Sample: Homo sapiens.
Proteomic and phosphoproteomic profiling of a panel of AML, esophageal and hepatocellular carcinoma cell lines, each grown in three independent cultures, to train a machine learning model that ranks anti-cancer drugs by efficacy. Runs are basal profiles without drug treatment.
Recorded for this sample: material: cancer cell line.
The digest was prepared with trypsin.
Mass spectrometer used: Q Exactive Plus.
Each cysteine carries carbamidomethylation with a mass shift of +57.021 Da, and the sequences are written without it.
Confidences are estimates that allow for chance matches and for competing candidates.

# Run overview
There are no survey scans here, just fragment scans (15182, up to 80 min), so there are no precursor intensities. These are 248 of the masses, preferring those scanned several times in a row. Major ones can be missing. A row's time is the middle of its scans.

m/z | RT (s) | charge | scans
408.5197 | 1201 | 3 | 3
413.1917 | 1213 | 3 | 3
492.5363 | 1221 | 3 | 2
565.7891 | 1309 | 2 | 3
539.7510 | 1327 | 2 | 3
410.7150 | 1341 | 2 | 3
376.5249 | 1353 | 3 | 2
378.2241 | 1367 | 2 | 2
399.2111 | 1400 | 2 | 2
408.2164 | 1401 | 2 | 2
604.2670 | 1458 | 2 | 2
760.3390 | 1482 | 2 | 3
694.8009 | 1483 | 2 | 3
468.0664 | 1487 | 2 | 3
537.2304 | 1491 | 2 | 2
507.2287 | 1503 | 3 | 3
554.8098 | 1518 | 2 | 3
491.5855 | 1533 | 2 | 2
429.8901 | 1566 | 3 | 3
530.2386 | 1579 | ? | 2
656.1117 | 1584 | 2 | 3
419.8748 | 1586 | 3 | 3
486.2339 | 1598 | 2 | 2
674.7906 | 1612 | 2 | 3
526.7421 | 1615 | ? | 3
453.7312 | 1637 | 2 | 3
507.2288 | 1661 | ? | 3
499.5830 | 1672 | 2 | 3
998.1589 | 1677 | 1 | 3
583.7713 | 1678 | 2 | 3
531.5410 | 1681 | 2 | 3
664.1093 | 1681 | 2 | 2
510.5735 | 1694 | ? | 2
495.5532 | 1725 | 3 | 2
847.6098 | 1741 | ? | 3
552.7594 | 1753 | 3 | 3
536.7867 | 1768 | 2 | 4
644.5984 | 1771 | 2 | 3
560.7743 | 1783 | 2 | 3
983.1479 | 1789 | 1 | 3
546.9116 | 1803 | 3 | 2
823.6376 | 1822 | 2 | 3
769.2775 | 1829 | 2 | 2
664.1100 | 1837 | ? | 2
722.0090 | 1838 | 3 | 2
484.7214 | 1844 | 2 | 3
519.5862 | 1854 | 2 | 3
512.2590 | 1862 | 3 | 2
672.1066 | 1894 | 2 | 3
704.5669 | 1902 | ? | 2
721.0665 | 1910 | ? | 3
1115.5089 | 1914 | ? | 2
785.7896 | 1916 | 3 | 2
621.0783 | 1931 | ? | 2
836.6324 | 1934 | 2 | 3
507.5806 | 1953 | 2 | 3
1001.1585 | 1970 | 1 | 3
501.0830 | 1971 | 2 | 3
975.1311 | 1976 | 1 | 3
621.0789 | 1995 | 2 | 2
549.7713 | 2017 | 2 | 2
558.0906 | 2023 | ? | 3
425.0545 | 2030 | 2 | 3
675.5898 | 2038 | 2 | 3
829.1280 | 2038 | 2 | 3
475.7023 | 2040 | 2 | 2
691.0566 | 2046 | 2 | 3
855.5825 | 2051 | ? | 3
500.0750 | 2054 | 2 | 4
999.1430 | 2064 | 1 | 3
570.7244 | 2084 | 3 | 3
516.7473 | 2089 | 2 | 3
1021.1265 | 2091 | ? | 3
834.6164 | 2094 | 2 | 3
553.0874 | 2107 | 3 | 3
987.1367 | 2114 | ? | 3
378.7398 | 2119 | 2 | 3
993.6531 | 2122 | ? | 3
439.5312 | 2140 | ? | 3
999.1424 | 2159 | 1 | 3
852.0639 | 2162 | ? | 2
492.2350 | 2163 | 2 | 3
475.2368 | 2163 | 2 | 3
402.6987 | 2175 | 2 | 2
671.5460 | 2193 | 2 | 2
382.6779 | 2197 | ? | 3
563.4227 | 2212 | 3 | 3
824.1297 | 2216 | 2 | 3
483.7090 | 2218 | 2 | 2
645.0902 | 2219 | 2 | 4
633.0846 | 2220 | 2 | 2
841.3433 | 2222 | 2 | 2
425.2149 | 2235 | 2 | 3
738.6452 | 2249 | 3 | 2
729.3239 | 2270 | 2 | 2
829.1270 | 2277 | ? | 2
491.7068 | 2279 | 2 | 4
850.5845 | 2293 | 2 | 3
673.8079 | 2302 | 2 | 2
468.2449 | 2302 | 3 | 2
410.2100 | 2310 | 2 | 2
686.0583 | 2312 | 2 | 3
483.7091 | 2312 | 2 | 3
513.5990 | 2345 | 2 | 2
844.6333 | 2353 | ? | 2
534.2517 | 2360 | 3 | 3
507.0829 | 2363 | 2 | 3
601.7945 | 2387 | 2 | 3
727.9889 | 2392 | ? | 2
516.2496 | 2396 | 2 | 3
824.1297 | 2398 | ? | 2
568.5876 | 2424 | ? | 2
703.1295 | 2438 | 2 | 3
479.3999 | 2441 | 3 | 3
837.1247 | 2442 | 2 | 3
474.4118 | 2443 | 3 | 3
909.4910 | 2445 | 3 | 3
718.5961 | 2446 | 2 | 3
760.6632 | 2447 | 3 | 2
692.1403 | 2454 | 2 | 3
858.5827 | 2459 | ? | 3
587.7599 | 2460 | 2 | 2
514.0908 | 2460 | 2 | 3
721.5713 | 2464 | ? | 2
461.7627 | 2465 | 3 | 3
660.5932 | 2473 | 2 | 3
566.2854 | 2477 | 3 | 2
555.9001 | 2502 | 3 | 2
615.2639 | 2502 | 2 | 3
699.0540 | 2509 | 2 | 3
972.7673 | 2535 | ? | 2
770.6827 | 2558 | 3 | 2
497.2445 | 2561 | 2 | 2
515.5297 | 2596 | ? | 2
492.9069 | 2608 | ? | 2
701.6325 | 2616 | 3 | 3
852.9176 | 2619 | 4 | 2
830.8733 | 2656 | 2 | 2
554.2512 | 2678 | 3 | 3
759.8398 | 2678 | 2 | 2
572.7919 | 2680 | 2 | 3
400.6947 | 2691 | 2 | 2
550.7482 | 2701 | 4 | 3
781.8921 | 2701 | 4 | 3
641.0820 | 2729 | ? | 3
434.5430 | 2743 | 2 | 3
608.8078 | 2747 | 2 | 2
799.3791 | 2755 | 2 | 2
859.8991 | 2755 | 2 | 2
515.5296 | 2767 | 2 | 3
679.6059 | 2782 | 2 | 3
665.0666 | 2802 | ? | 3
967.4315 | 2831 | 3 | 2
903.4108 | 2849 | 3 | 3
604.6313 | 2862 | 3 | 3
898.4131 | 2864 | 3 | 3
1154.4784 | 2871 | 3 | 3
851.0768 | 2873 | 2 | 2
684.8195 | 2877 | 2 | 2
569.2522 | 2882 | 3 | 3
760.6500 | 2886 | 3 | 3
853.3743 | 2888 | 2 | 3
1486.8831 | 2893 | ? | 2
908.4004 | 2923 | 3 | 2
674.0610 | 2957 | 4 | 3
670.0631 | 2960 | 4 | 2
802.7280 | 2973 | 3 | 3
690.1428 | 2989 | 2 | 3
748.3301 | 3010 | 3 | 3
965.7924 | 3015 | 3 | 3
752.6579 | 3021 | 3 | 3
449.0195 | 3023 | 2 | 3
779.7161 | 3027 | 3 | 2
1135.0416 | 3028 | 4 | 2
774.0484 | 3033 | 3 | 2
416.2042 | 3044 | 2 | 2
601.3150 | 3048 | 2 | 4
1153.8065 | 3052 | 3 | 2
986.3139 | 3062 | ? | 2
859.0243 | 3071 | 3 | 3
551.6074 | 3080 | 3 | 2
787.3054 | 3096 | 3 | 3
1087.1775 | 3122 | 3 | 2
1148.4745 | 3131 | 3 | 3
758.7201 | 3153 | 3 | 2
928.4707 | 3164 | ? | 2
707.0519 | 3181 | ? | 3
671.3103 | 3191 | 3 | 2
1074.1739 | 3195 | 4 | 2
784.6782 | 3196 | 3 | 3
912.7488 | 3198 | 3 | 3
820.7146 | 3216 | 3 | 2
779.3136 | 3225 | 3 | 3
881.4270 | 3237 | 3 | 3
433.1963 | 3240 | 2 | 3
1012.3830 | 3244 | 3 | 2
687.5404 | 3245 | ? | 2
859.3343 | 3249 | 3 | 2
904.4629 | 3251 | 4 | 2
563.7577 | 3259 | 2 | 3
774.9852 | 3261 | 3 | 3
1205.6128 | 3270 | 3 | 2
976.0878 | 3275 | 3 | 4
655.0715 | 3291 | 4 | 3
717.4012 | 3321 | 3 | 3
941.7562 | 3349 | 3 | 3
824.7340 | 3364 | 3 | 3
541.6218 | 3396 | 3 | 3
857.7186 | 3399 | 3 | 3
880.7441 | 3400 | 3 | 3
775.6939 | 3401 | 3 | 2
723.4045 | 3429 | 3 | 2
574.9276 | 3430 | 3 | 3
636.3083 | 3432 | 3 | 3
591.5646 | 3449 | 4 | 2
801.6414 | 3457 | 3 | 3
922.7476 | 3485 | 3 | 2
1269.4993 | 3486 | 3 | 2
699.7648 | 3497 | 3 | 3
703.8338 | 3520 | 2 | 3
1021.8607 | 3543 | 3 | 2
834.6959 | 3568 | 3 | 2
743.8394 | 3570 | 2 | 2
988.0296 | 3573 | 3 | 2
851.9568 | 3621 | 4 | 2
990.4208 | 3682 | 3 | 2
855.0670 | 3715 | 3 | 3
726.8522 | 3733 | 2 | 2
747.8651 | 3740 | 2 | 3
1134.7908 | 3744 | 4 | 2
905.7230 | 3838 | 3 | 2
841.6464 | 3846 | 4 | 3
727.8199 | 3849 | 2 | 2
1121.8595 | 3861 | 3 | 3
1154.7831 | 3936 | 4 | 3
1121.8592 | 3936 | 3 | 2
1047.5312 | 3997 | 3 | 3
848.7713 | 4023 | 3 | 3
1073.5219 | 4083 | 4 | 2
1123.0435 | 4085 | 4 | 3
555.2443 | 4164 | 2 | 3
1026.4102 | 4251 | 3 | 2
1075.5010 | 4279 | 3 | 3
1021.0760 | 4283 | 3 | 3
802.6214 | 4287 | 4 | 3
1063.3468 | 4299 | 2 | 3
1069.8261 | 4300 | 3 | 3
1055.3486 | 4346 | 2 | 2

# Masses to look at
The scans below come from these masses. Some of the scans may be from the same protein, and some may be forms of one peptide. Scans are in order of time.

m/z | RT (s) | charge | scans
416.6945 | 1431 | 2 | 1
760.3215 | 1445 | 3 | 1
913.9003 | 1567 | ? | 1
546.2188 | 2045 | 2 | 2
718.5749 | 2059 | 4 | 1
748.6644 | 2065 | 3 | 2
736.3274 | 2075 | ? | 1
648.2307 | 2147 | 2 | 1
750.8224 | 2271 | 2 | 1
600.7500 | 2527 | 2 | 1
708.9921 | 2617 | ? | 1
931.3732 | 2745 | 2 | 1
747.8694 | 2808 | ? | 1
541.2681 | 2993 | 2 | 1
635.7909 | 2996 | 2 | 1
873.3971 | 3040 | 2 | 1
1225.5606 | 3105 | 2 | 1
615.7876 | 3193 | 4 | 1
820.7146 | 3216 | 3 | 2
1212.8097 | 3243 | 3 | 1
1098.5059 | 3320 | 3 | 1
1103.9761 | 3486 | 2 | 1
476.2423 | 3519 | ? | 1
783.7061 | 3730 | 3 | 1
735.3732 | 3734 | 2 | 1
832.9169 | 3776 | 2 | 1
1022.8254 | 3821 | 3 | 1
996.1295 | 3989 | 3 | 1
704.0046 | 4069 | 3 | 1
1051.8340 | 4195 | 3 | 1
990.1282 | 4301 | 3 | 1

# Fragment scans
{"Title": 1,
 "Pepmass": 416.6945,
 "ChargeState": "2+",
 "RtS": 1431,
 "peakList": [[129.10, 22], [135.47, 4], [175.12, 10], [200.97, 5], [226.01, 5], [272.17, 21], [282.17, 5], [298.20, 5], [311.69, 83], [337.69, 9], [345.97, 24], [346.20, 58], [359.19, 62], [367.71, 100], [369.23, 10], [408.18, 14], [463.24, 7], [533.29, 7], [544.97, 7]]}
Fragment assignments: none
Best match: no reliable match

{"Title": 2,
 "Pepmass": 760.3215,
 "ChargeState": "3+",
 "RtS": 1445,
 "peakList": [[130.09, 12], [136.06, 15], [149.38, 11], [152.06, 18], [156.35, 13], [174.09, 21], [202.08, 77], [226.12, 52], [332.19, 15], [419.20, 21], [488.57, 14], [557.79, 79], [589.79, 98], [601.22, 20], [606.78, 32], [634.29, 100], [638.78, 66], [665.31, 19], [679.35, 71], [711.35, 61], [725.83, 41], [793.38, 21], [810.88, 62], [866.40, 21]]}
Fragment assignments:
130.09  y1-NH3
174.09  a2
202.08  b2
332.19  y3
601.22  b7-NH3
634.29  y12++
725.83  y15-H3PO4++
810.88  y17-H3PO4++
Best match: NSGSSQGLGGS[+79.9663]PGSHSHTTMANK
Certainty: tentative
Other possibilities: none found
Protein: SH3 domain-binding protein 1 (SH3BP1, Q9Y3L3) (or a close relative), if the peptide is right

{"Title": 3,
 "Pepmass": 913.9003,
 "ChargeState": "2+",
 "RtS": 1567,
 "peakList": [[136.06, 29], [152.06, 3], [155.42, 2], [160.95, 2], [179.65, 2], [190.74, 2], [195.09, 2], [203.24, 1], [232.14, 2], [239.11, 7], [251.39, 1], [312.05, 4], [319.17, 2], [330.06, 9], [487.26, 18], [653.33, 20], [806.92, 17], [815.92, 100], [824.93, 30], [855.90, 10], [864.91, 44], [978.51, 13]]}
Fragment assignments:
232.14  y2
239.11  b2
319.17  y3
487.26  y5
653.33  y7-H3PO4
864.91  parent-H3PO4++
978.51  b10-H3PO4
Best match: THTTALAGRS[+79.9663]PS[+79.9663]PASGR
Certainty: leaning
Other possibilities: THT[+79.9663]TALAGRSPS[+79.9663]PASGR [doubtful]
Positional isomers that this scan does not fully resolve.
Protein: Serine/arginine repetitive matrix protein 2 (SRRM2, Q9UQ35), if the peptide is right

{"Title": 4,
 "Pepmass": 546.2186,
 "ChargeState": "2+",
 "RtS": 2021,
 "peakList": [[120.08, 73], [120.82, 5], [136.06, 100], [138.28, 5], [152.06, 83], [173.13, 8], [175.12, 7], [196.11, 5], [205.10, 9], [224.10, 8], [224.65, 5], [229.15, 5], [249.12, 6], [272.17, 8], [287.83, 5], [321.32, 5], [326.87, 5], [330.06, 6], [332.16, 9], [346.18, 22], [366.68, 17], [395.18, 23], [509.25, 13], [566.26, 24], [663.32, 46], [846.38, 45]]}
Fragment assignments:
120.08  immonium F
175.12  y1
205.10  b2
332.16  y7++
346.18  y4
366.68  y8-H3PO4++
395.18  y9-H3PO4++
509.25  y5
566.26  y6
663.32  y7
846.38  y10-H3PO4
Best match: FGGS[+79.9663]PGYGGGR
Certainty: confident
Other possibilities: none found
Protein: Heterogeneous nuclear ribonucleoproteins A2/B1 (HNRNPA2B1, P22626)

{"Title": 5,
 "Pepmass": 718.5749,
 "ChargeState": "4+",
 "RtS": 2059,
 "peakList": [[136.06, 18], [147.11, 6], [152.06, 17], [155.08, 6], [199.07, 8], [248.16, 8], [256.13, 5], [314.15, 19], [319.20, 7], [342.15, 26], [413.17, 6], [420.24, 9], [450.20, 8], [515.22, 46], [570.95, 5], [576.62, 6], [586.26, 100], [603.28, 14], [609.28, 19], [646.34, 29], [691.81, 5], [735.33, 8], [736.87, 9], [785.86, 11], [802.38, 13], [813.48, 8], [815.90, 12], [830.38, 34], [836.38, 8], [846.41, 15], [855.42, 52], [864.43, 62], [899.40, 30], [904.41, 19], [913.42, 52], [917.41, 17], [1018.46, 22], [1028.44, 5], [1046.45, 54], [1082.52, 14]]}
Fragment assignments:
147.11  y1
155.08  PG internal
248.16  y2
256.13  PGT internal
319.20  y3
420.24  y4
450.20  b9-H2O++
515.22  b5
586.26  b6
609.28  y17+++
646.34  y6
691.81  y12++
735.33  y13++
736.87  y14-H3PO4++
785.86  y14++
802.38  a8
815.90  y16-H3PO4++
830.38  b8
836.38  y15++
864.43  y17-H3PO4++
899.40  b9-H2O
904.41  y17-H2O++
913.42  y17++
917.41  b9
1018.46  a10
1028.44  b10-H2O
1046.45  b10
Best match: RGEGDAPFSEPGTTSTQRPSS[+79.9663]PETATK
Certainty: leaning
Other possibilities: RGEGDAPFSEPGTTSTQRPS[+79.9663]SPETATK [doubtful]; RGEGDAPFSEPGTTST[+79.9663]QRPSSPETATK [doubtful]
Positional isomers that this scan does not fully resolve.
Protein: Serine/arginine repetitive matrix protein 2 (SRRM2, Q9UQ35)

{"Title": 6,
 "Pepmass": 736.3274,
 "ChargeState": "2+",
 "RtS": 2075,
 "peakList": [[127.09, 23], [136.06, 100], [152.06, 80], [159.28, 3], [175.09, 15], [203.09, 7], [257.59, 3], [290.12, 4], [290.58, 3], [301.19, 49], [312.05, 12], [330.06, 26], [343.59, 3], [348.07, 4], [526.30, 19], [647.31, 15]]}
Fragment assignments:
175.09  a2
203.09  b2
290.12  b3
301.19  y3
526.30  y5
Best match: AMSTTSISS[+79.9663]PQPGK
Certainty: tentative
Other possibilities: AMSTTS[+79.9663]ISSPQPGK [doubtful]; AMSTTSIS[+79.9663]SPQPGK [doubtful]; AMSTT[+79.9663]SISSPQPGK [doubtful]
Positional isomers that this scan does not fully resolve.
Protein: Drebrin-like protein (DBNL, Q9UJU6)

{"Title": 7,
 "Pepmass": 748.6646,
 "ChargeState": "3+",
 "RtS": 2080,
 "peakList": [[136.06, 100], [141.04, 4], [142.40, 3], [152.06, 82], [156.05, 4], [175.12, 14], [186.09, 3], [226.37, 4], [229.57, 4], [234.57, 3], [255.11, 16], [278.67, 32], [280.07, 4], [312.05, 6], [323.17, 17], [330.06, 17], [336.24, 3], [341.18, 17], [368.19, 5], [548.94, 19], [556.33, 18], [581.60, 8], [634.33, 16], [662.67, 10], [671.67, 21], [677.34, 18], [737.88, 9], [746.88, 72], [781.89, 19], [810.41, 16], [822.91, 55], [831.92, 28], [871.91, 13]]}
Fragment assignments:
175.12  y1
186.09  b2
255.11  b3-H2O
278.67  y4++
368.19  b4-H2O
556.33  y4
634.33  y11-H3PO4++
746.88  y13-H3PO4++
Best match: QGSITS[+79.9663]PQANEQSVT[+79.9663]PQRR
Certainty: tentative
Other possibilities: QGS[+79.9663]ITSPQANEQSVT[+79.9663]PQRR [doubtful]; QGSITS[+79.9663]PQANEQS[+79.9663]VTPQRR [doubtful]; QGS[+79.9663]ITSPQANEQS[+79.9663]VTPQRR [doubtful]
Positional isomers that this scan does not fully resolve.
Protein: Serine/arginine repetitive matrix protein 2 (SRRM2, Q9UQ35)

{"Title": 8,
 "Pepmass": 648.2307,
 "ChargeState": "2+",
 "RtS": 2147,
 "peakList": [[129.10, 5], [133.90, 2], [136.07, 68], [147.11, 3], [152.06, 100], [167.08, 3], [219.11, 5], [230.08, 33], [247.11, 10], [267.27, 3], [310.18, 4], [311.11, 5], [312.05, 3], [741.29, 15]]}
Fragment assignments:
129.10  y1-H2O
147.11  y1
247.11  b2-CH4SO
310.18  y2
311.11  b2
741.29  y5
Best match: YM[+15.9949]EDSTY[+79.9663]YK
Certainty: doubtful
Other possibilities: YM[+15.9949]EDS[+79.9663]TYYK [doubtful]; YM[+15.9949]EDST[+79.9663]YYK [doubtful]
Positional isomers that this scan does not fully resolve.
Protein: Focal adhesion kinase 1 (PTK2, Q05397)

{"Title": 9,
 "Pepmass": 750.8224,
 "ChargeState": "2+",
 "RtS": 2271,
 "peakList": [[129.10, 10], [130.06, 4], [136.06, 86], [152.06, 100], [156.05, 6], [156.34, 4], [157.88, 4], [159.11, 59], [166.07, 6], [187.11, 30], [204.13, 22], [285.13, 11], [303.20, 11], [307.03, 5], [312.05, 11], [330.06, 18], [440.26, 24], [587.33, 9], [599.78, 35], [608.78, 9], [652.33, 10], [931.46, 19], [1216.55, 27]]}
Fragment assignments:
129.10  y1-H2O
159.11  a2
187.11  b2
204.13  y2
285.13  FH internal
303.20  y3
440.26  y4
587.33  y5
608.78  y12-H3PO4++
931.46  y9
1216.55  y12-H3PO4
Best match: SVESS[+79.9663]SGEAFHVGK
Certainty: tentative
Other possibilities: SVES[+79.9663]SSGEAFHVGK [doubtful]
Positional isomers that this scan does not fully resolve.
Protein: Alpha-2-HS-glycoprotein (AHSG, P12763, Bos taurus), a common contaminant

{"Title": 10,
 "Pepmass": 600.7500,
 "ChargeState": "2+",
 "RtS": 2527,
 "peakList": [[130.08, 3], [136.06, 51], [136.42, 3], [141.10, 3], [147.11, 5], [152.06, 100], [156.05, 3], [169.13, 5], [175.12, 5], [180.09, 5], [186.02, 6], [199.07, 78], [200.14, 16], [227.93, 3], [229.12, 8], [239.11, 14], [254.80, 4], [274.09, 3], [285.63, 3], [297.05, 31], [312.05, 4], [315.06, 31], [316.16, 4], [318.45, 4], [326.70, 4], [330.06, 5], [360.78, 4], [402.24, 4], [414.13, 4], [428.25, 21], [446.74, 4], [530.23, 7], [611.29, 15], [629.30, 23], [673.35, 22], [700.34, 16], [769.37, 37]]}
Fragment assignments:
186.02  y1
239.11  b2
297.05  y2-H2O
315.06  y2
530.23  b5
611.29  b6-H2O
629.30  b6
700.34  b7
769.37  b8-H2O
Best match: HTFSGVASVES[+79.9663]
Certainty: confident
Other possibilities: none found
Protein: Alpha-2-HS-glycoprotein (AHSG, P12763, Bos taurus), a common contaminant

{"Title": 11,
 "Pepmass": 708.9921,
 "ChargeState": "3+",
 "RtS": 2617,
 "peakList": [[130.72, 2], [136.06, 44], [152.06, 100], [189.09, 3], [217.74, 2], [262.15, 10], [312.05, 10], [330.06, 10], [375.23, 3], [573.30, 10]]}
Fragment assignments:
189.09  b2
262.15  y2
573.30  y5
Best match: STST[+79.9663]PNVHM[+15.9949]VSTTLPVDSR
Certainty: doubtful
Other possibilities: STSTPNVHM[+15.9949]VS[+79.9663]TTLPVDSR [doubtful]; STS[+79.9663]TPNVHM[+15.9949]VSTTLPVDSR [doubtful]; STSTPNVHM[+15.9949]VSTT[+79.9663]LPVDSR [doubtful]
Positional isomers that this scan does not fully resolve.
Protein: RAF proto-oncogene serine/threonine-protein kinase (RAF1, P04049), if the peptide is right

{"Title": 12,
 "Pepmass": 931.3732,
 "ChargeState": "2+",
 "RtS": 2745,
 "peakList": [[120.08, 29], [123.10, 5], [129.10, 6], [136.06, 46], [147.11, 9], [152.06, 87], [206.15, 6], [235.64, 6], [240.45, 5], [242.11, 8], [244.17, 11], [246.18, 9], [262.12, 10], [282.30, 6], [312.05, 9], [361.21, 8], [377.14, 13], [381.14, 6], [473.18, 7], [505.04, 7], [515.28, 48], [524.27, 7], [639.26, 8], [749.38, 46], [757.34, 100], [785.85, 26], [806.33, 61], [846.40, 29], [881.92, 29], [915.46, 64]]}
Fragment assignments:
120.08  immonium F
129.10  y1-H2O
147.11  y1
242.11  PSG internal
246.18  y2
262.12  b2
361.21  y3
377.14  b3
524.27  y4
749.38  y7
915.46  y9-H3PO4
Best match: FNDPSGCAPS[+79.9663]PGAYDVK
Certainty: confident
Other possibilities: none found
Protein: Hyaluronan mediated motility receptor (HMMR, O75330)

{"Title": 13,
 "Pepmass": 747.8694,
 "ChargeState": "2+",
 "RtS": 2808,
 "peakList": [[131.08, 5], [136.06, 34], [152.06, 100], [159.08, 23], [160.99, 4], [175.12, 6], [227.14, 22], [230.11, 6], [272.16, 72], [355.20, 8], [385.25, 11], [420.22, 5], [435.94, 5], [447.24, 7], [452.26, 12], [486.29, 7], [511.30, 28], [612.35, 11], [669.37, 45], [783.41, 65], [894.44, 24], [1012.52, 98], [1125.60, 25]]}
Fragment assignments:
131.08  a2
159.08  b2
175.12  y1
230.11  TQ internal
272.16  b3
385.25  b4
486.29  b5
511.30  y5-H3PO4
612.35  y6-H3PO4
669.37  y7-H3PO4
783.41  y8-H3PO4
1012.52  b11-H3PO4
1125.60  b12-H3PO4
Best match: SALLTQNGTGS[+79.9663]LPR
Certainty: fairly confident
Other possibilities: SALLTQNGT[+79.9663]GSLPR [doubtful]
Positional isomers that this scan does not fully resolve.
Protein: Pleckstrin homology-like domain family B member 1 (PHLDB1, Q86UU1)

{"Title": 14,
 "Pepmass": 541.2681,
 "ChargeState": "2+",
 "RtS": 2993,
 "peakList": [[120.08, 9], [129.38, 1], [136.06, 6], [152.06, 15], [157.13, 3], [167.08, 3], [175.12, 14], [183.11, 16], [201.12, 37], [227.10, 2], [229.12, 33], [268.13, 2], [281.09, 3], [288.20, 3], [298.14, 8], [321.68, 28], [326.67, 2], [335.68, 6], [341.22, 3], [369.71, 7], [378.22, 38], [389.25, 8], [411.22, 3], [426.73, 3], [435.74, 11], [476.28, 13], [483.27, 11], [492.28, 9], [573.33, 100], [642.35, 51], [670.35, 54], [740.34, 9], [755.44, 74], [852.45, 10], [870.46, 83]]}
Fragment assignments:
175.12  y1
201.12  a2
229.12  b2
281.09  IS[+79.9663] internal
288.20  y2
321.68  y6-H3PO4++
378.22  y7-H3PO4++
389.25  y3
411.22  b4-H3PO4
435.74  y8-H3PO4++
476.28  y4
492.28  parent-H3PO4++
573.33  y5
642.35  y6-H3PO4
740.34  y6
755.44  y7-H3PO4
870.46  y8-H3PO4
Best match: IDIS[+79.9663]PSTLR
Certainty: confident
Other possibilities: none found
Protein: Bcl-2-associated transcription factor 1 (BCLAF1, Q9NYF8)

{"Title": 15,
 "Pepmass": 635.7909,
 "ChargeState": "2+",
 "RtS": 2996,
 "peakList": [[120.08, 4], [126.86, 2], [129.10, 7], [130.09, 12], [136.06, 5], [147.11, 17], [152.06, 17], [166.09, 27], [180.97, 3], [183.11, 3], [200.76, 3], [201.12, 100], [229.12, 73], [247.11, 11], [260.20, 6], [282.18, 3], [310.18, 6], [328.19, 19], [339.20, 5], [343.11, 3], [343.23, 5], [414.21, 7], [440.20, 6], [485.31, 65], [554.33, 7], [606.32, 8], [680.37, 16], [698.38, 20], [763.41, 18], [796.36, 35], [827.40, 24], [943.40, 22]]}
Fragment assignments:
129.10  y1-H2O
130.09  y1-NH3
147.11  y1
201.12  a2
229.12  b2
247.11  VM[+15.9949] internal
260.20  y2
310.18  b3-H2O
328.19  b3
339.20  PQL internal
485.31  y4
554.33  y5-H3PO4
698.38  y7-H3PO4
796.36  y7
943.40  y8
Best match: DLVM[+15.9949]GSS[+79.9663]PQLK
Certainty: fairly confident
Other possibilities: none found
Protein: Ankyrin repeat domain-containing protein SOWAHC (SOWAHC, Q53LP3)

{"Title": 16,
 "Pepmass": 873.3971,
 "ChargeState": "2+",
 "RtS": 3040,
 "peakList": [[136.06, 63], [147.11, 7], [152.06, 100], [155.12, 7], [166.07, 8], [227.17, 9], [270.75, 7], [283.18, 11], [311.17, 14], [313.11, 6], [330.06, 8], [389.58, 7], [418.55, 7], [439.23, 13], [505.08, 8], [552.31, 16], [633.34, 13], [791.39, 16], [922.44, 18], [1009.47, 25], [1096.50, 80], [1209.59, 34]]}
Fragment assignments:
311.17  b4-H3PO4
439.23  b5-H3PO4
552.31  b6-H3PO4
633.34  y6
791.39  y8
922.44  y9
1009.47  y10
1096.50  y11
1209.59  y12
Best match: AGS[+79.9663]LQLSSMSAGNSSLR
Certainty: fairly confident
Other possibilities: none found
Protein: Cordon-bleu protein-like 1 (COBLL1, Q53SF7)

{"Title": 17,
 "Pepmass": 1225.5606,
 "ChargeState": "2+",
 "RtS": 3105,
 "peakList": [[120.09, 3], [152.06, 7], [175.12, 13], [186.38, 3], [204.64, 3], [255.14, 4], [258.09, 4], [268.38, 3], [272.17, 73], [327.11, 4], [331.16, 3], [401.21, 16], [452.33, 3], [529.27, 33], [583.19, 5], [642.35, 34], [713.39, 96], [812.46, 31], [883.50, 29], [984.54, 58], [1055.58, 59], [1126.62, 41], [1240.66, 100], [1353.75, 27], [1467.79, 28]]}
Fragment assignments:
175.12  y1
255.14  y2-NH3
258.09  PC internal
272.17  y2
331.16  b4
401.21  y3
529.27  y4
642.35  y5
713.39  y6
812.46  y7
883.50  y8
984.54  y9
1055.58  y10
1126.62  y11
1240.66  y12
1353.75  y13
1467.79  y14
Best match: ASTAS[+79.9663]PCNNNINAATAVALQEPR
Certainty: fairly confident
Other possibilities: none found
Protein: La-related protein 4 (LARP4, Q71RC2)

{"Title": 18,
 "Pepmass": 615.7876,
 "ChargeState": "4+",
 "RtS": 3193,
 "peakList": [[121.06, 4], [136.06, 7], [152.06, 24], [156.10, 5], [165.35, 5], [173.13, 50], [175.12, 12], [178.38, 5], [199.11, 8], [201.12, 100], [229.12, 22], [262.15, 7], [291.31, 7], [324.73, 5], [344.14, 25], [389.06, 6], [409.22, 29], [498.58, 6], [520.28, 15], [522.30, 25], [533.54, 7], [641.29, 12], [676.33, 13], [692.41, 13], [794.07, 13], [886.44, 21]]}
Fragment assignments:
173.13  a2
175.12  y1
201.12  b2
229.12  LD internal
262.15  y2
409.22  y3
522.30  y4
692.41  y6
Best match: SLPELDRDKS[+79.9663]DSDTEGLLFSR
Certainty: doubtful
Other possibilities: SLPELDRDKSDS[+79.9663]DTEGLLFSR [doubtful]; SLPELDRDKSDSDT[+79.9663]EGLLFSR [doubtful]
Positional isomers that this scan does not fully resolve.
Protein: Band 4.1-like protein 1 (EPB41L1, Q9H4G0)

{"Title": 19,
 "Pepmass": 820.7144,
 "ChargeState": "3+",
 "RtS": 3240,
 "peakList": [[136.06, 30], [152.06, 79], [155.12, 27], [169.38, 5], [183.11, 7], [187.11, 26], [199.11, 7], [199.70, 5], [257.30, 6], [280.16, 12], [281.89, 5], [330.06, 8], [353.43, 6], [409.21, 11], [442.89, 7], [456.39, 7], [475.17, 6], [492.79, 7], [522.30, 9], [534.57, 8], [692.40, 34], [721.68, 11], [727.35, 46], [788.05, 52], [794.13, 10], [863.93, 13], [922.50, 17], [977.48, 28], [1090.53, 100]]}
Fragment assignments:
183.11  b2-H3PO4
280.16  b3-H3PO4
409.21  y3
522.30  y4
692.40  y6
727.35  y19+++
788.05  parent-H3PO4+++
922.50  y8
977.48  y17++
1090.53  y19++
Best match: S[+79.9663]LPELDRDKSDSDTEGLLFSR
Certainty: fairly confident
Other possibilities: none found
Protein: Band 4.1-like protein 1 (EPB41L1, Q9H4G0)

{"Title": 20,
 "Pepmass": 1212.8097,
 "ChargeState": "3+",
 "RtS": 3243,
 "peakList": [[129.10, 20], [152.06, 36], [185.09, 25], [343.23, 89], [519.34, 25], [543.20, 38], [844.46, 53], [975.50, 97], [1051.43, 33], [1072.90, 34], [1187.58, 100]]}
Fragment assignments:
129.10  y1-H2O
185.09  PS internal
343.23  y3
543.20  PSQDD internal
844.46  y7
975.50  y8
1187.58  y10
Best match: GAPSQDDESGGIEDS[+79.9663]PDRGACST[+79.9663]PDMPQFEPVK
Certainty: doubtful
Other possibilities: GAPSQDDESGGIEDS[+79.9663]PDRGACS[+79.9663]TPDMPQFEPVK [doubtful]; GAPS[+79.9663]QDDESGGIEDS[+79.9663]PDRGACSTPDMPQFEPVK [doubtful]; GAPSQDDES[+79.9663]GGIEDS[+79.9663]PDRGACSTPDMPQFEPVK [doubtful]
Positional isomers that this scan does not fully resolve.
Protein: Band 4.1-like protein 1 (EPB41L1, Q9H4G0), if the peptide is right

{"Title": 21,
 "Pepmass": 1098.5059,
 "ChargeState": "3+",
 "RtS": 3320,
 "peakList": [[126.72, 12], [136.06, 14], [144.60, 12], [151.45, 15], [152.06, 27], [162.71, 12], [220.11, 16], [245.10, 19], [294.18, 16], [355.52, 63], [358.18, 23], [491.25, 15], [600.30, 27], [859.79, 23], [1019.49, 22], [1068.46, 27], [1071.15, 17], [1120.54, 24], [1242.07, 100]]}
Fragment assignments:
245.10  b2
358.18  b3
600.30  b5
1019.49  y19-H3PO4++
1068.46  y19++
1120.54  y21-H3PO4++
1242.07  y24-H3PO4++
Best match: M[+15.9949]PLLELGGETTPPLSTERS[+79.9663]PEAVGSECPSR
Certainty: doubtful
Other possibilities: M[+15.9949]PLLELGGETTPPLSTERSPEAVGSECPS[+79.9663]R [doubtful]; M[+15.9949]PLLELGGETTPPLSTERSPEAVGS[+79.9663]ECPSR [doubtful]; M[+15.9949]PLLELGGETTPPLS[+79.9663]TERSPEAVGSECPSR [doubtful]
Positional isomers that this scan does not fully resolve.
Protein: Beta/gamma crystallin domain-containing protein 1 (CRYBG1, Q9Y4K1), if the peptide is right

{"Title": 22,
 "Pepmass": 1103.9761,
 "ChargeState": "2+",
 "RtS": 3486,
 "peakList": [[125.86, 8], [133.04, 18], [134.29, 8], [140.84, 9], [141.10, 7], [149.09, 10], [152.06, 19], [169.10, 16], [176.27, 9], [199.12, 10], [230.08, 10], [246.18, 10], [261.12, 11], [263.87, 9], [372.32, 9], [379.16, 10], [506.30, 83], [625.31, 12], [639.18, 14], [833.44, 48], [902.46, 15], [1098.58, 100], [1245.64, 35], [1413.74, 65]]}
Fragment assignments:
133.04  immonium C(cam)
141.10  PA-CO internal
169.10  PA internal
246.18  y2
261.12  PY internal
506.30  y4
833.44  y7
902.46  y8-H3PO4
1098.58  y10-H3PO4
1245.64  y11-H3PO4
1413.74  y13-H3PO4
Best match: ESMCSTPAFPVS[+79.9663]PETPYVK
Certainty: fairly confident
Other possibilities: none found
Protein: Tensin-3 (TNS3, Q68CZ2)

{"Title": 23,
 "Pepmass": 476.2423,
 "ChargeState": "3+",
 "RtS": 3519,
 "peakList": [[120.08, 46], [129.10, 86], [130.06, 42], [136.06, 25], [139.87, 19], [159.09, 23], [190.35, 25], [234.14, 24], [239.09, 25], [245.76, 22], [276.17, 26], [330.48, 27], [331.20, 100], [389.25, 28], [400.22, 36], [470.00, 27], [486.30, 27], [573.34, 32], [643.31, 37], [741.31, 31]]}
Fragment assignments:
120.08  immonium F
129.10  y1-H2O
159.09  immonium W
234.14  y2
276.17  b2
331.20  y3
389.25  b3
400.22  y4-H3PO4
486.30  b4
573.34  b5
643.31  y6-H3PO4
Best match: FKIPSLGWS[+79.9663]PSK
Certainty: confident
Other possibilities: none found
Protein: Protein AHNAK2 (AHNAK2, Q8IVF2)

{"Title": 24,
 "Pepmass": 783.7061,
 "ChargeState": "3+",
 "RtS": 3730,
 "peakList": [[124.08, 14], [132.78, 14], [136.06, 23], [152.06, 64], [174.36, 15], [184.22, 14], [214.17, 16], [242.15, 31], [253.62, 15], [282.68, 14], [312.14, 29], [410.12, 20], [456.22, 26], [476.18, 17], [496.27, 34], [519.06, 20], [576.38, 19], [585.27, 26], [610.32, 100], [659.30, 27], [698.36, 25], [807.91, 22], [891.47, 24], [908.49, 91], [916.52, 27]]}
Fragment assignments:
242.15  b2
456.22  y4
496.27  y9-H3PO4++
585.27  y5
610.32  y11-H3PO4++
659.30  y11++
698.36  y6
891.47  y8-NH3
908.49  y8
Best match: IQQALTS[+79.9663]PLPMT[+79.9663]PILEGSHR
Certainty: leaning
Other possibilities: IQQALT[+79.9663]SPLPMT[+79.9663]PILEGSHR [doubtful]
Positional isomers that this scan does not fully resolve.
Protein: Phosphatase and actin regulator 4 (PHACTR4, Q8IZ21)

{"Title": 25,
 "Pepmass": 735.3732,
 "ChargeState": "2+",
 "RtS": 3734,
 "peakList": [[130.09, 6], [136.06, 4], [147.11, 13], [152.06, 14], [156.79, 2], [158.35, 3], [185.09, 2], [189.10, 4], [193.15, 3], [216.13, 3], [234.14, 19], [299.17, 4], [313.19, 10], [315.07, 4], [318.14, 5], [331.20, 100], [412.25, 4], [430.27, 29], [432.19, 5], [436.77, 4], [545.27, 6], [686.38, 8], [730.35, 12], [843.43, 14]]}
Fragment assignments:
130.09  y1-NH3
147.11  y1
185.09  PS internal
216.13  y2-H2O
234.14  y2
299.17  LGQ internal
313.19  y3-H2O
315.07  b2
318.14  b3-H3PO4
331.20  y3
412.25  y4-H2O
430.27  y4
432.19  b5-H3PO4
545.27  b6-H3PO4
686.38  parent-H3PO4++
730.35  b8-H3PO4
843.43  b9-H3PO4
Best match: S[+79.9663]FTGGLGQLVVPSK
Certainty: leaning
Other possibilities: SFT[+79.9663]GGLGQLVVPSK [doubtful]
Positional isomers that this scan does not fully resolve.
Protein: TSC22 domain family protein 4 (TSC22D4, Q9Y3Q8)

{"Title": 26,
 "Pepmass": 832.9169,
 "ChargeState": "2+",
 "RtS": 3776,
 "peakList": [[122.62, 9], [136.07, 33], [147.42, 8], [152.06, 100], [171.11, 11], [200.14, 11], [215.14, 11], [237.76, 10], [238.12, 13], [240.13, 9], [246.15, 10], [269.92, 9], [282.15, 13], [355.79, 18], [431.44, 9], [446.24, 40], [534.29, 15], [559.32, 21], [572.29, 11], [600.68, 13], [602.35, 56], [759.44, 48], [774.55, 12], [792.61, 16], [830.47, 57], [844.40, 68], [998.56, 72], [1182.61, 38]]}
Fragment assignments:
171.11  b2
215.14  LT internal
240.13  PAA internal
246.15  y2
446.24  y4
534.29  y11-H3PO4++
559.32  y5
759.44  y7
830.47  y8
998.56  y10
1182.61  y12-H3PO4
Best match: GLLTDS[+79.9663]PAATVLAEAR
Certainty: confident
Other possibilities: none found
Protein: Pleckstrin homology-like domain family B member 1 (PHLDB1, Q86UU1)

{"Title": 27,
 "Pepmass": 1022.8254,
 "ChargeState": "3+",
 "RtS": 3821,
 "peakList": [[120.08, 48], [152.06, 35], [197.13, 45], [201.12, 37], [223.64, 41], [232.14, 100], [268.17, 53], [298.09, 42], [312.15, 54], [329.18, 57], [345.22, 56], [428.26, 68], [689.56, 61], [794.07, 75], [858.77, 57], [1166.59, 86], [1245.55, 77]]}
Fragment assignments:
197.13  PV internal
201.12  b2
223.64  y4++
232.14  y2
268.17  PVA internal
312.15  b3-NH3
329.18  b3
345.22  y3
428.26  y4-H2O
1166.59  b12
1245.55  y10
Best match: TVQPVAMGPDGLPVDASSVSNNY[+79.9663]IQTLGR
Certainty: leaning
Other possibilities: TVQPVAMGPDGLPVDASSVSNNYIQT[+79.9663]LGR [doubtful]
Positional isomers that this scan does not fully resolve.
Protein: Catenin delta-1 (CTNND1, O60716)

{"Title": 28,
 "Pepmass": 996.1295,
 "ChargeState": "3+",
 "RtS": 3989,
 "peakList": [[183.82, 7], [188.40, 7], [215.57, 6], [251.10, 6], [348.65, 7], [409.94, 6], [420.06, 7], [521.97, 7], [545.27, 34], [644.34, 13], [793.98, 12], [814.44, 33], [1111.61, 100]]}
Fragment assignments:
251.10  b2
545.27  y5
644.34  y6
814.44  y8
1111.61  y11
Best match: SYVS[+79.9663]EPELATLSGDM[+15.9949]AQPSLGLVGPESR
Certainty: doubtful
Other possibilities: SYVSEPELATLS[+79.9663]GDM[+15.9949]AQPSLGLVGPESR [doubtful]; SY[+79.9663]VSEPELATLSGDM[+15.9949]AQPSLGLVGPESR [doubtful]; SYVSEPELAT[+79.9663]LSGDM[+15.9949]AQPSLGLVGPESR [doubtful]
Positional isomers that this scan does not fully resolve.
Protein: Pleckstrin homology domain-containing family A member 7 (PLEKHA7, Q6IQ23), if the peptide is right

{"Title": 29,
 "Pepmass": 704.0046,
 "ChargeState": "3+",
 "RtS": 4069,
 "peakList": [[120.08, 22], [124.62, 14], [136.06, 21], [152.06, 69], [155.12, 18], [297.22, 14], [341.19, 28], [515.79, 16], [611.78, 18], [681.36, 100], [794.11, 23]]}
Fragment assignments:
120.08  immonium F
341.19  y6++
611.78  y10++
681.36  y6
Best match: SLPAGDALYLS[+79.9663]FNPPQPSR
Certainty: doubtful
Other possibilities: SLPAGDALY[+79.9663]LSFNPPQPSR [doubtful]; S[+79.9663]LPAGDALYLSFNPPQPSR [doubtful]
Positional isomers that this scan does not fully resolve.
Protein: Rho guanine nucleotide exchange factor 2 (ARHGEF2, Q92974), if the peptide is right

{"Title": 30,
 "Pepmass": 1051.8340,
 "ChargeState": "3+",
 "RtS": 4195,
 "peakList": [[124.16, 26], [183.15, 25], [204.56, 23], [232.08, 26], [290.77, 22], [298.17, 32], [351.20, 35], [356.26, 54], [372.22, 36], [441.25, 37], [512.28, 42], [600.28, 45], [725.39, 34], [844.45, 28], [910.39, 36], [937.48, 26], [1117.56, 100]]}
Fragment assignments:
232.08  b2
298.17  PLS internal
372.22  y3
441.25  y4-H3PO4
512.28  y5-H3PO4
600.28  b6
725.39  y8-H3PO4
910.39  y9
1117.56  y12-H3PO4
Best match: CAPLSAPTSAAASPLSAAAATAASFSAAAAS[+79.9663]PQK
Certainty: tentative
Other possibilities: none found
Protein: Akirin-2 (AKIRIN2, Q53H80), if the peptide is right

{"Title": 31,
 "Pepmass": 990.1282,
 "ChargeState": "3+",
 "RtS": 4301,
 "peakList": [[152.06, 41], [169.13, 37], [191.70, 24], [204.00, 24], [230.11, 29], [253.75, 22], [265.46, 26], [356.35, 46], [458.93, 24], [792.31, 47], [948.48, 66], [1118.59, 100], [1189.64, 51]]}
Fragment assignments:
230.11  b2
948.48  y8
1118.59  y10
1189.64  y11
Best match: TQLAS[+79.9663]WSDPTEETGPVAGILDTETLEK
Certainty: doubtful
Other possibilities: TQLASWS[+79.9663]DPTEETGPVAGILDTETLEK [doubtful]; TQLASWSDPTEET[+79.9663]GPVAGILDTETLEK [doubtful]; TQLASWSDPT[+79.9663]EETGPVAGILDTETLEK [doubtful]
Positional isomers that this scan does not fully resolve.
Protein: Plectin (PLEC, Q15149), if the peptide is right

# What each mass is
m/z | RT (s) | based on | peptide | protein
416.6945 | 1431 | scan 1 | unlabelled | -
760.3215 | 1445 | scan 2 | NSGSSQGLGGS[+79.9663]PGSHSHTTMANK (uncertain) | SH3BP1 (or a close relative), if the peptide is right
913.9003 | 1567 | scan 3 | THTTALAGRS[+79.9663]PS[+79.9663]PASGR (uncertain) | SRRM2, if the peptide is right
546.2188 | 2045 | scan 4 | FGGS[+79.9663]PGYGGGR | HNRNPA2B1
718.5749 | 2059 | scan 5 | RGEGDAPFSEPGTTSTQRPSS[+79.9663]PETATK (site uncertain) | SRRM2
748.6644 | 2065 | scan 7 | QGSITS[+79.9663]PQANEQSVT[+79.9663]PQRR (site uncertain) | SRRM2
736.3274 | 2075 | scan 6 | AMSTTSISS[+79.9663]PQPGK (site uncertain) | DBNL
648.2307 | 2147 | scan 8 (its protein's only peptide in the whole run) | YM[+15.9949]EDSTY[+79.9663]YK (site uncertain) | PTK2 (rests on one peptide)
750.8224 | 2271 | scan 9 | SVESS[+79.9663]SGEAFHVGK (site uncertain) | AHSG of Bos taurus, a contaminant
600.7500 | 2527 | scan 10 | HTFSGVASVES[+79.9663] | AHSG of Bos taurus, a contaminant
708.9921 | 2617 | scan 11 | STST[+79.9663]PNVHM[+15.9949]VSTTLPVDSR (only a guess) | RAF1, if the peptide is right
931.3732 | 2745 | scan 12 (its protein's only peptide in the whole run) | FNDPSGCAPS[+79.9663]PGAYDVK | HMMR (rests on one peptide)
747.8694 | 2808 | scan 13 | SALLTQNGTGS[+79.9663]LPR (site uncertain) | PHLDB1
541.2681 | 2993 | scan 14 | IDIS[+79.9663]PSTLR | BCLAF1
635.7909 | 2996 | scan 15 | DLVM[+15.9949]GSS[+79.9663]PQLK | SOWAHC
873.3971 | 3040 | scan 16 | AGS[+79.9663]LQLSSMSAGNSSLR | COBLL1
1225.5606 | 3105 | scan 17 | ASTAS[+79.9663]PCNNNINAATAVALQEPR | LARP4
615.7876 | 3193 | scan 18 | SLPELDRDKS[+79.9663]DSDTEGLLFSR (site uncertain) | EPB41L1
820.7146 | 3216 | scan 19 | S[+79.9663]LPELDRDKSDSDTEGLLFSR | EPB41L1
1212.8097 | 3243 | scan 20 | GAPSQDDESGGIEDS[+79.9663]PDRGACST[+79.9663]PDMPQFEPVK (only a guess) | EPB41L1, if the peptide is right
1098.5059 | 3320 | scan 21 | M[+15.9949]PLLELGGETTPPLSTERS[+79.9663]PEAVGSECPSR (only a guess) | CRYBG1, if the peptide is right
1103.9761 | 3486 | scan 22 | ESMCSTPAFPVS[+79.9663]PETPYVK | TNS3
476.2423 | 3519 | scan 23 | FKIPSLGWS[+79.9663]PSK | AHNAK2
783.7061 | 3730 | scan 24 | IQQALTS[+79.9663]PLPMT[+79.9663]PILEGSHR (site uncertain) | PHACTR4
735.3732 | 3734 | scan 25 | S[+79.9663]FTGGLGQLVVPSK (site uncertain) | TSC22D4
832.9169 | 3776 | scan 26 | GLLTDS[+79.9663]PAATVLAEAR | PHLDB1
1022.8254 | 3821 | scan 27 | TVQPVAMGPDGLPVDASSVSNNY[+79.9663]IQTLGR (site uncertain) | CTNND1
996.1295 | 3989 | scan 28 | SYVS[+79.9663]EPELATLSGDM[+15.9949]AQPSLGLVGPESR (only a guess) | PLEKHA7, if the peptide is right
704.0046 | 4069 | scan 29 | SLPAGDALYLS[+79.9663]FNPPQPSR (only a guess) | ARHGEF2, if the peptide is right
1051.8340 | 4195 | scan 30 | CAPLSAPTSAAASPLSAAAATAASFSAAAAS[+79.9663]PQK (uncertain) | AKIRIN2, if the peptide is right
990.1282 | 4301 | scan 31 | TQLAS[+79.9663]WSDPTEETGPVAGILDTETLEK (only a guess) | PLEC, if the peptide is right

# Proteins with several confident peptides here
- Scans 5 and 7: 2 peptides of Serine/arginine repetitive matrix protein 2 (SRRM2, Q9UQ35). These scans cover residues 303-329 and 852-870 of its 2752 residues. Scan 3 may belong here too.
- Scans 9 and 10: 2 peptides of Alpha-2-HS-glycoprotein (AHSG, P12763, Bos taurus), a common contaminant. These scans cover residues 313-333 of its 359 residues.
- Scans 13 and 26: 2 peptides of Pleckstrin homology-like domain family B member 1 (PHLDB1, Q86UU1). These scans cover residues 329-344 and 1007-1020 of its 1377 residues.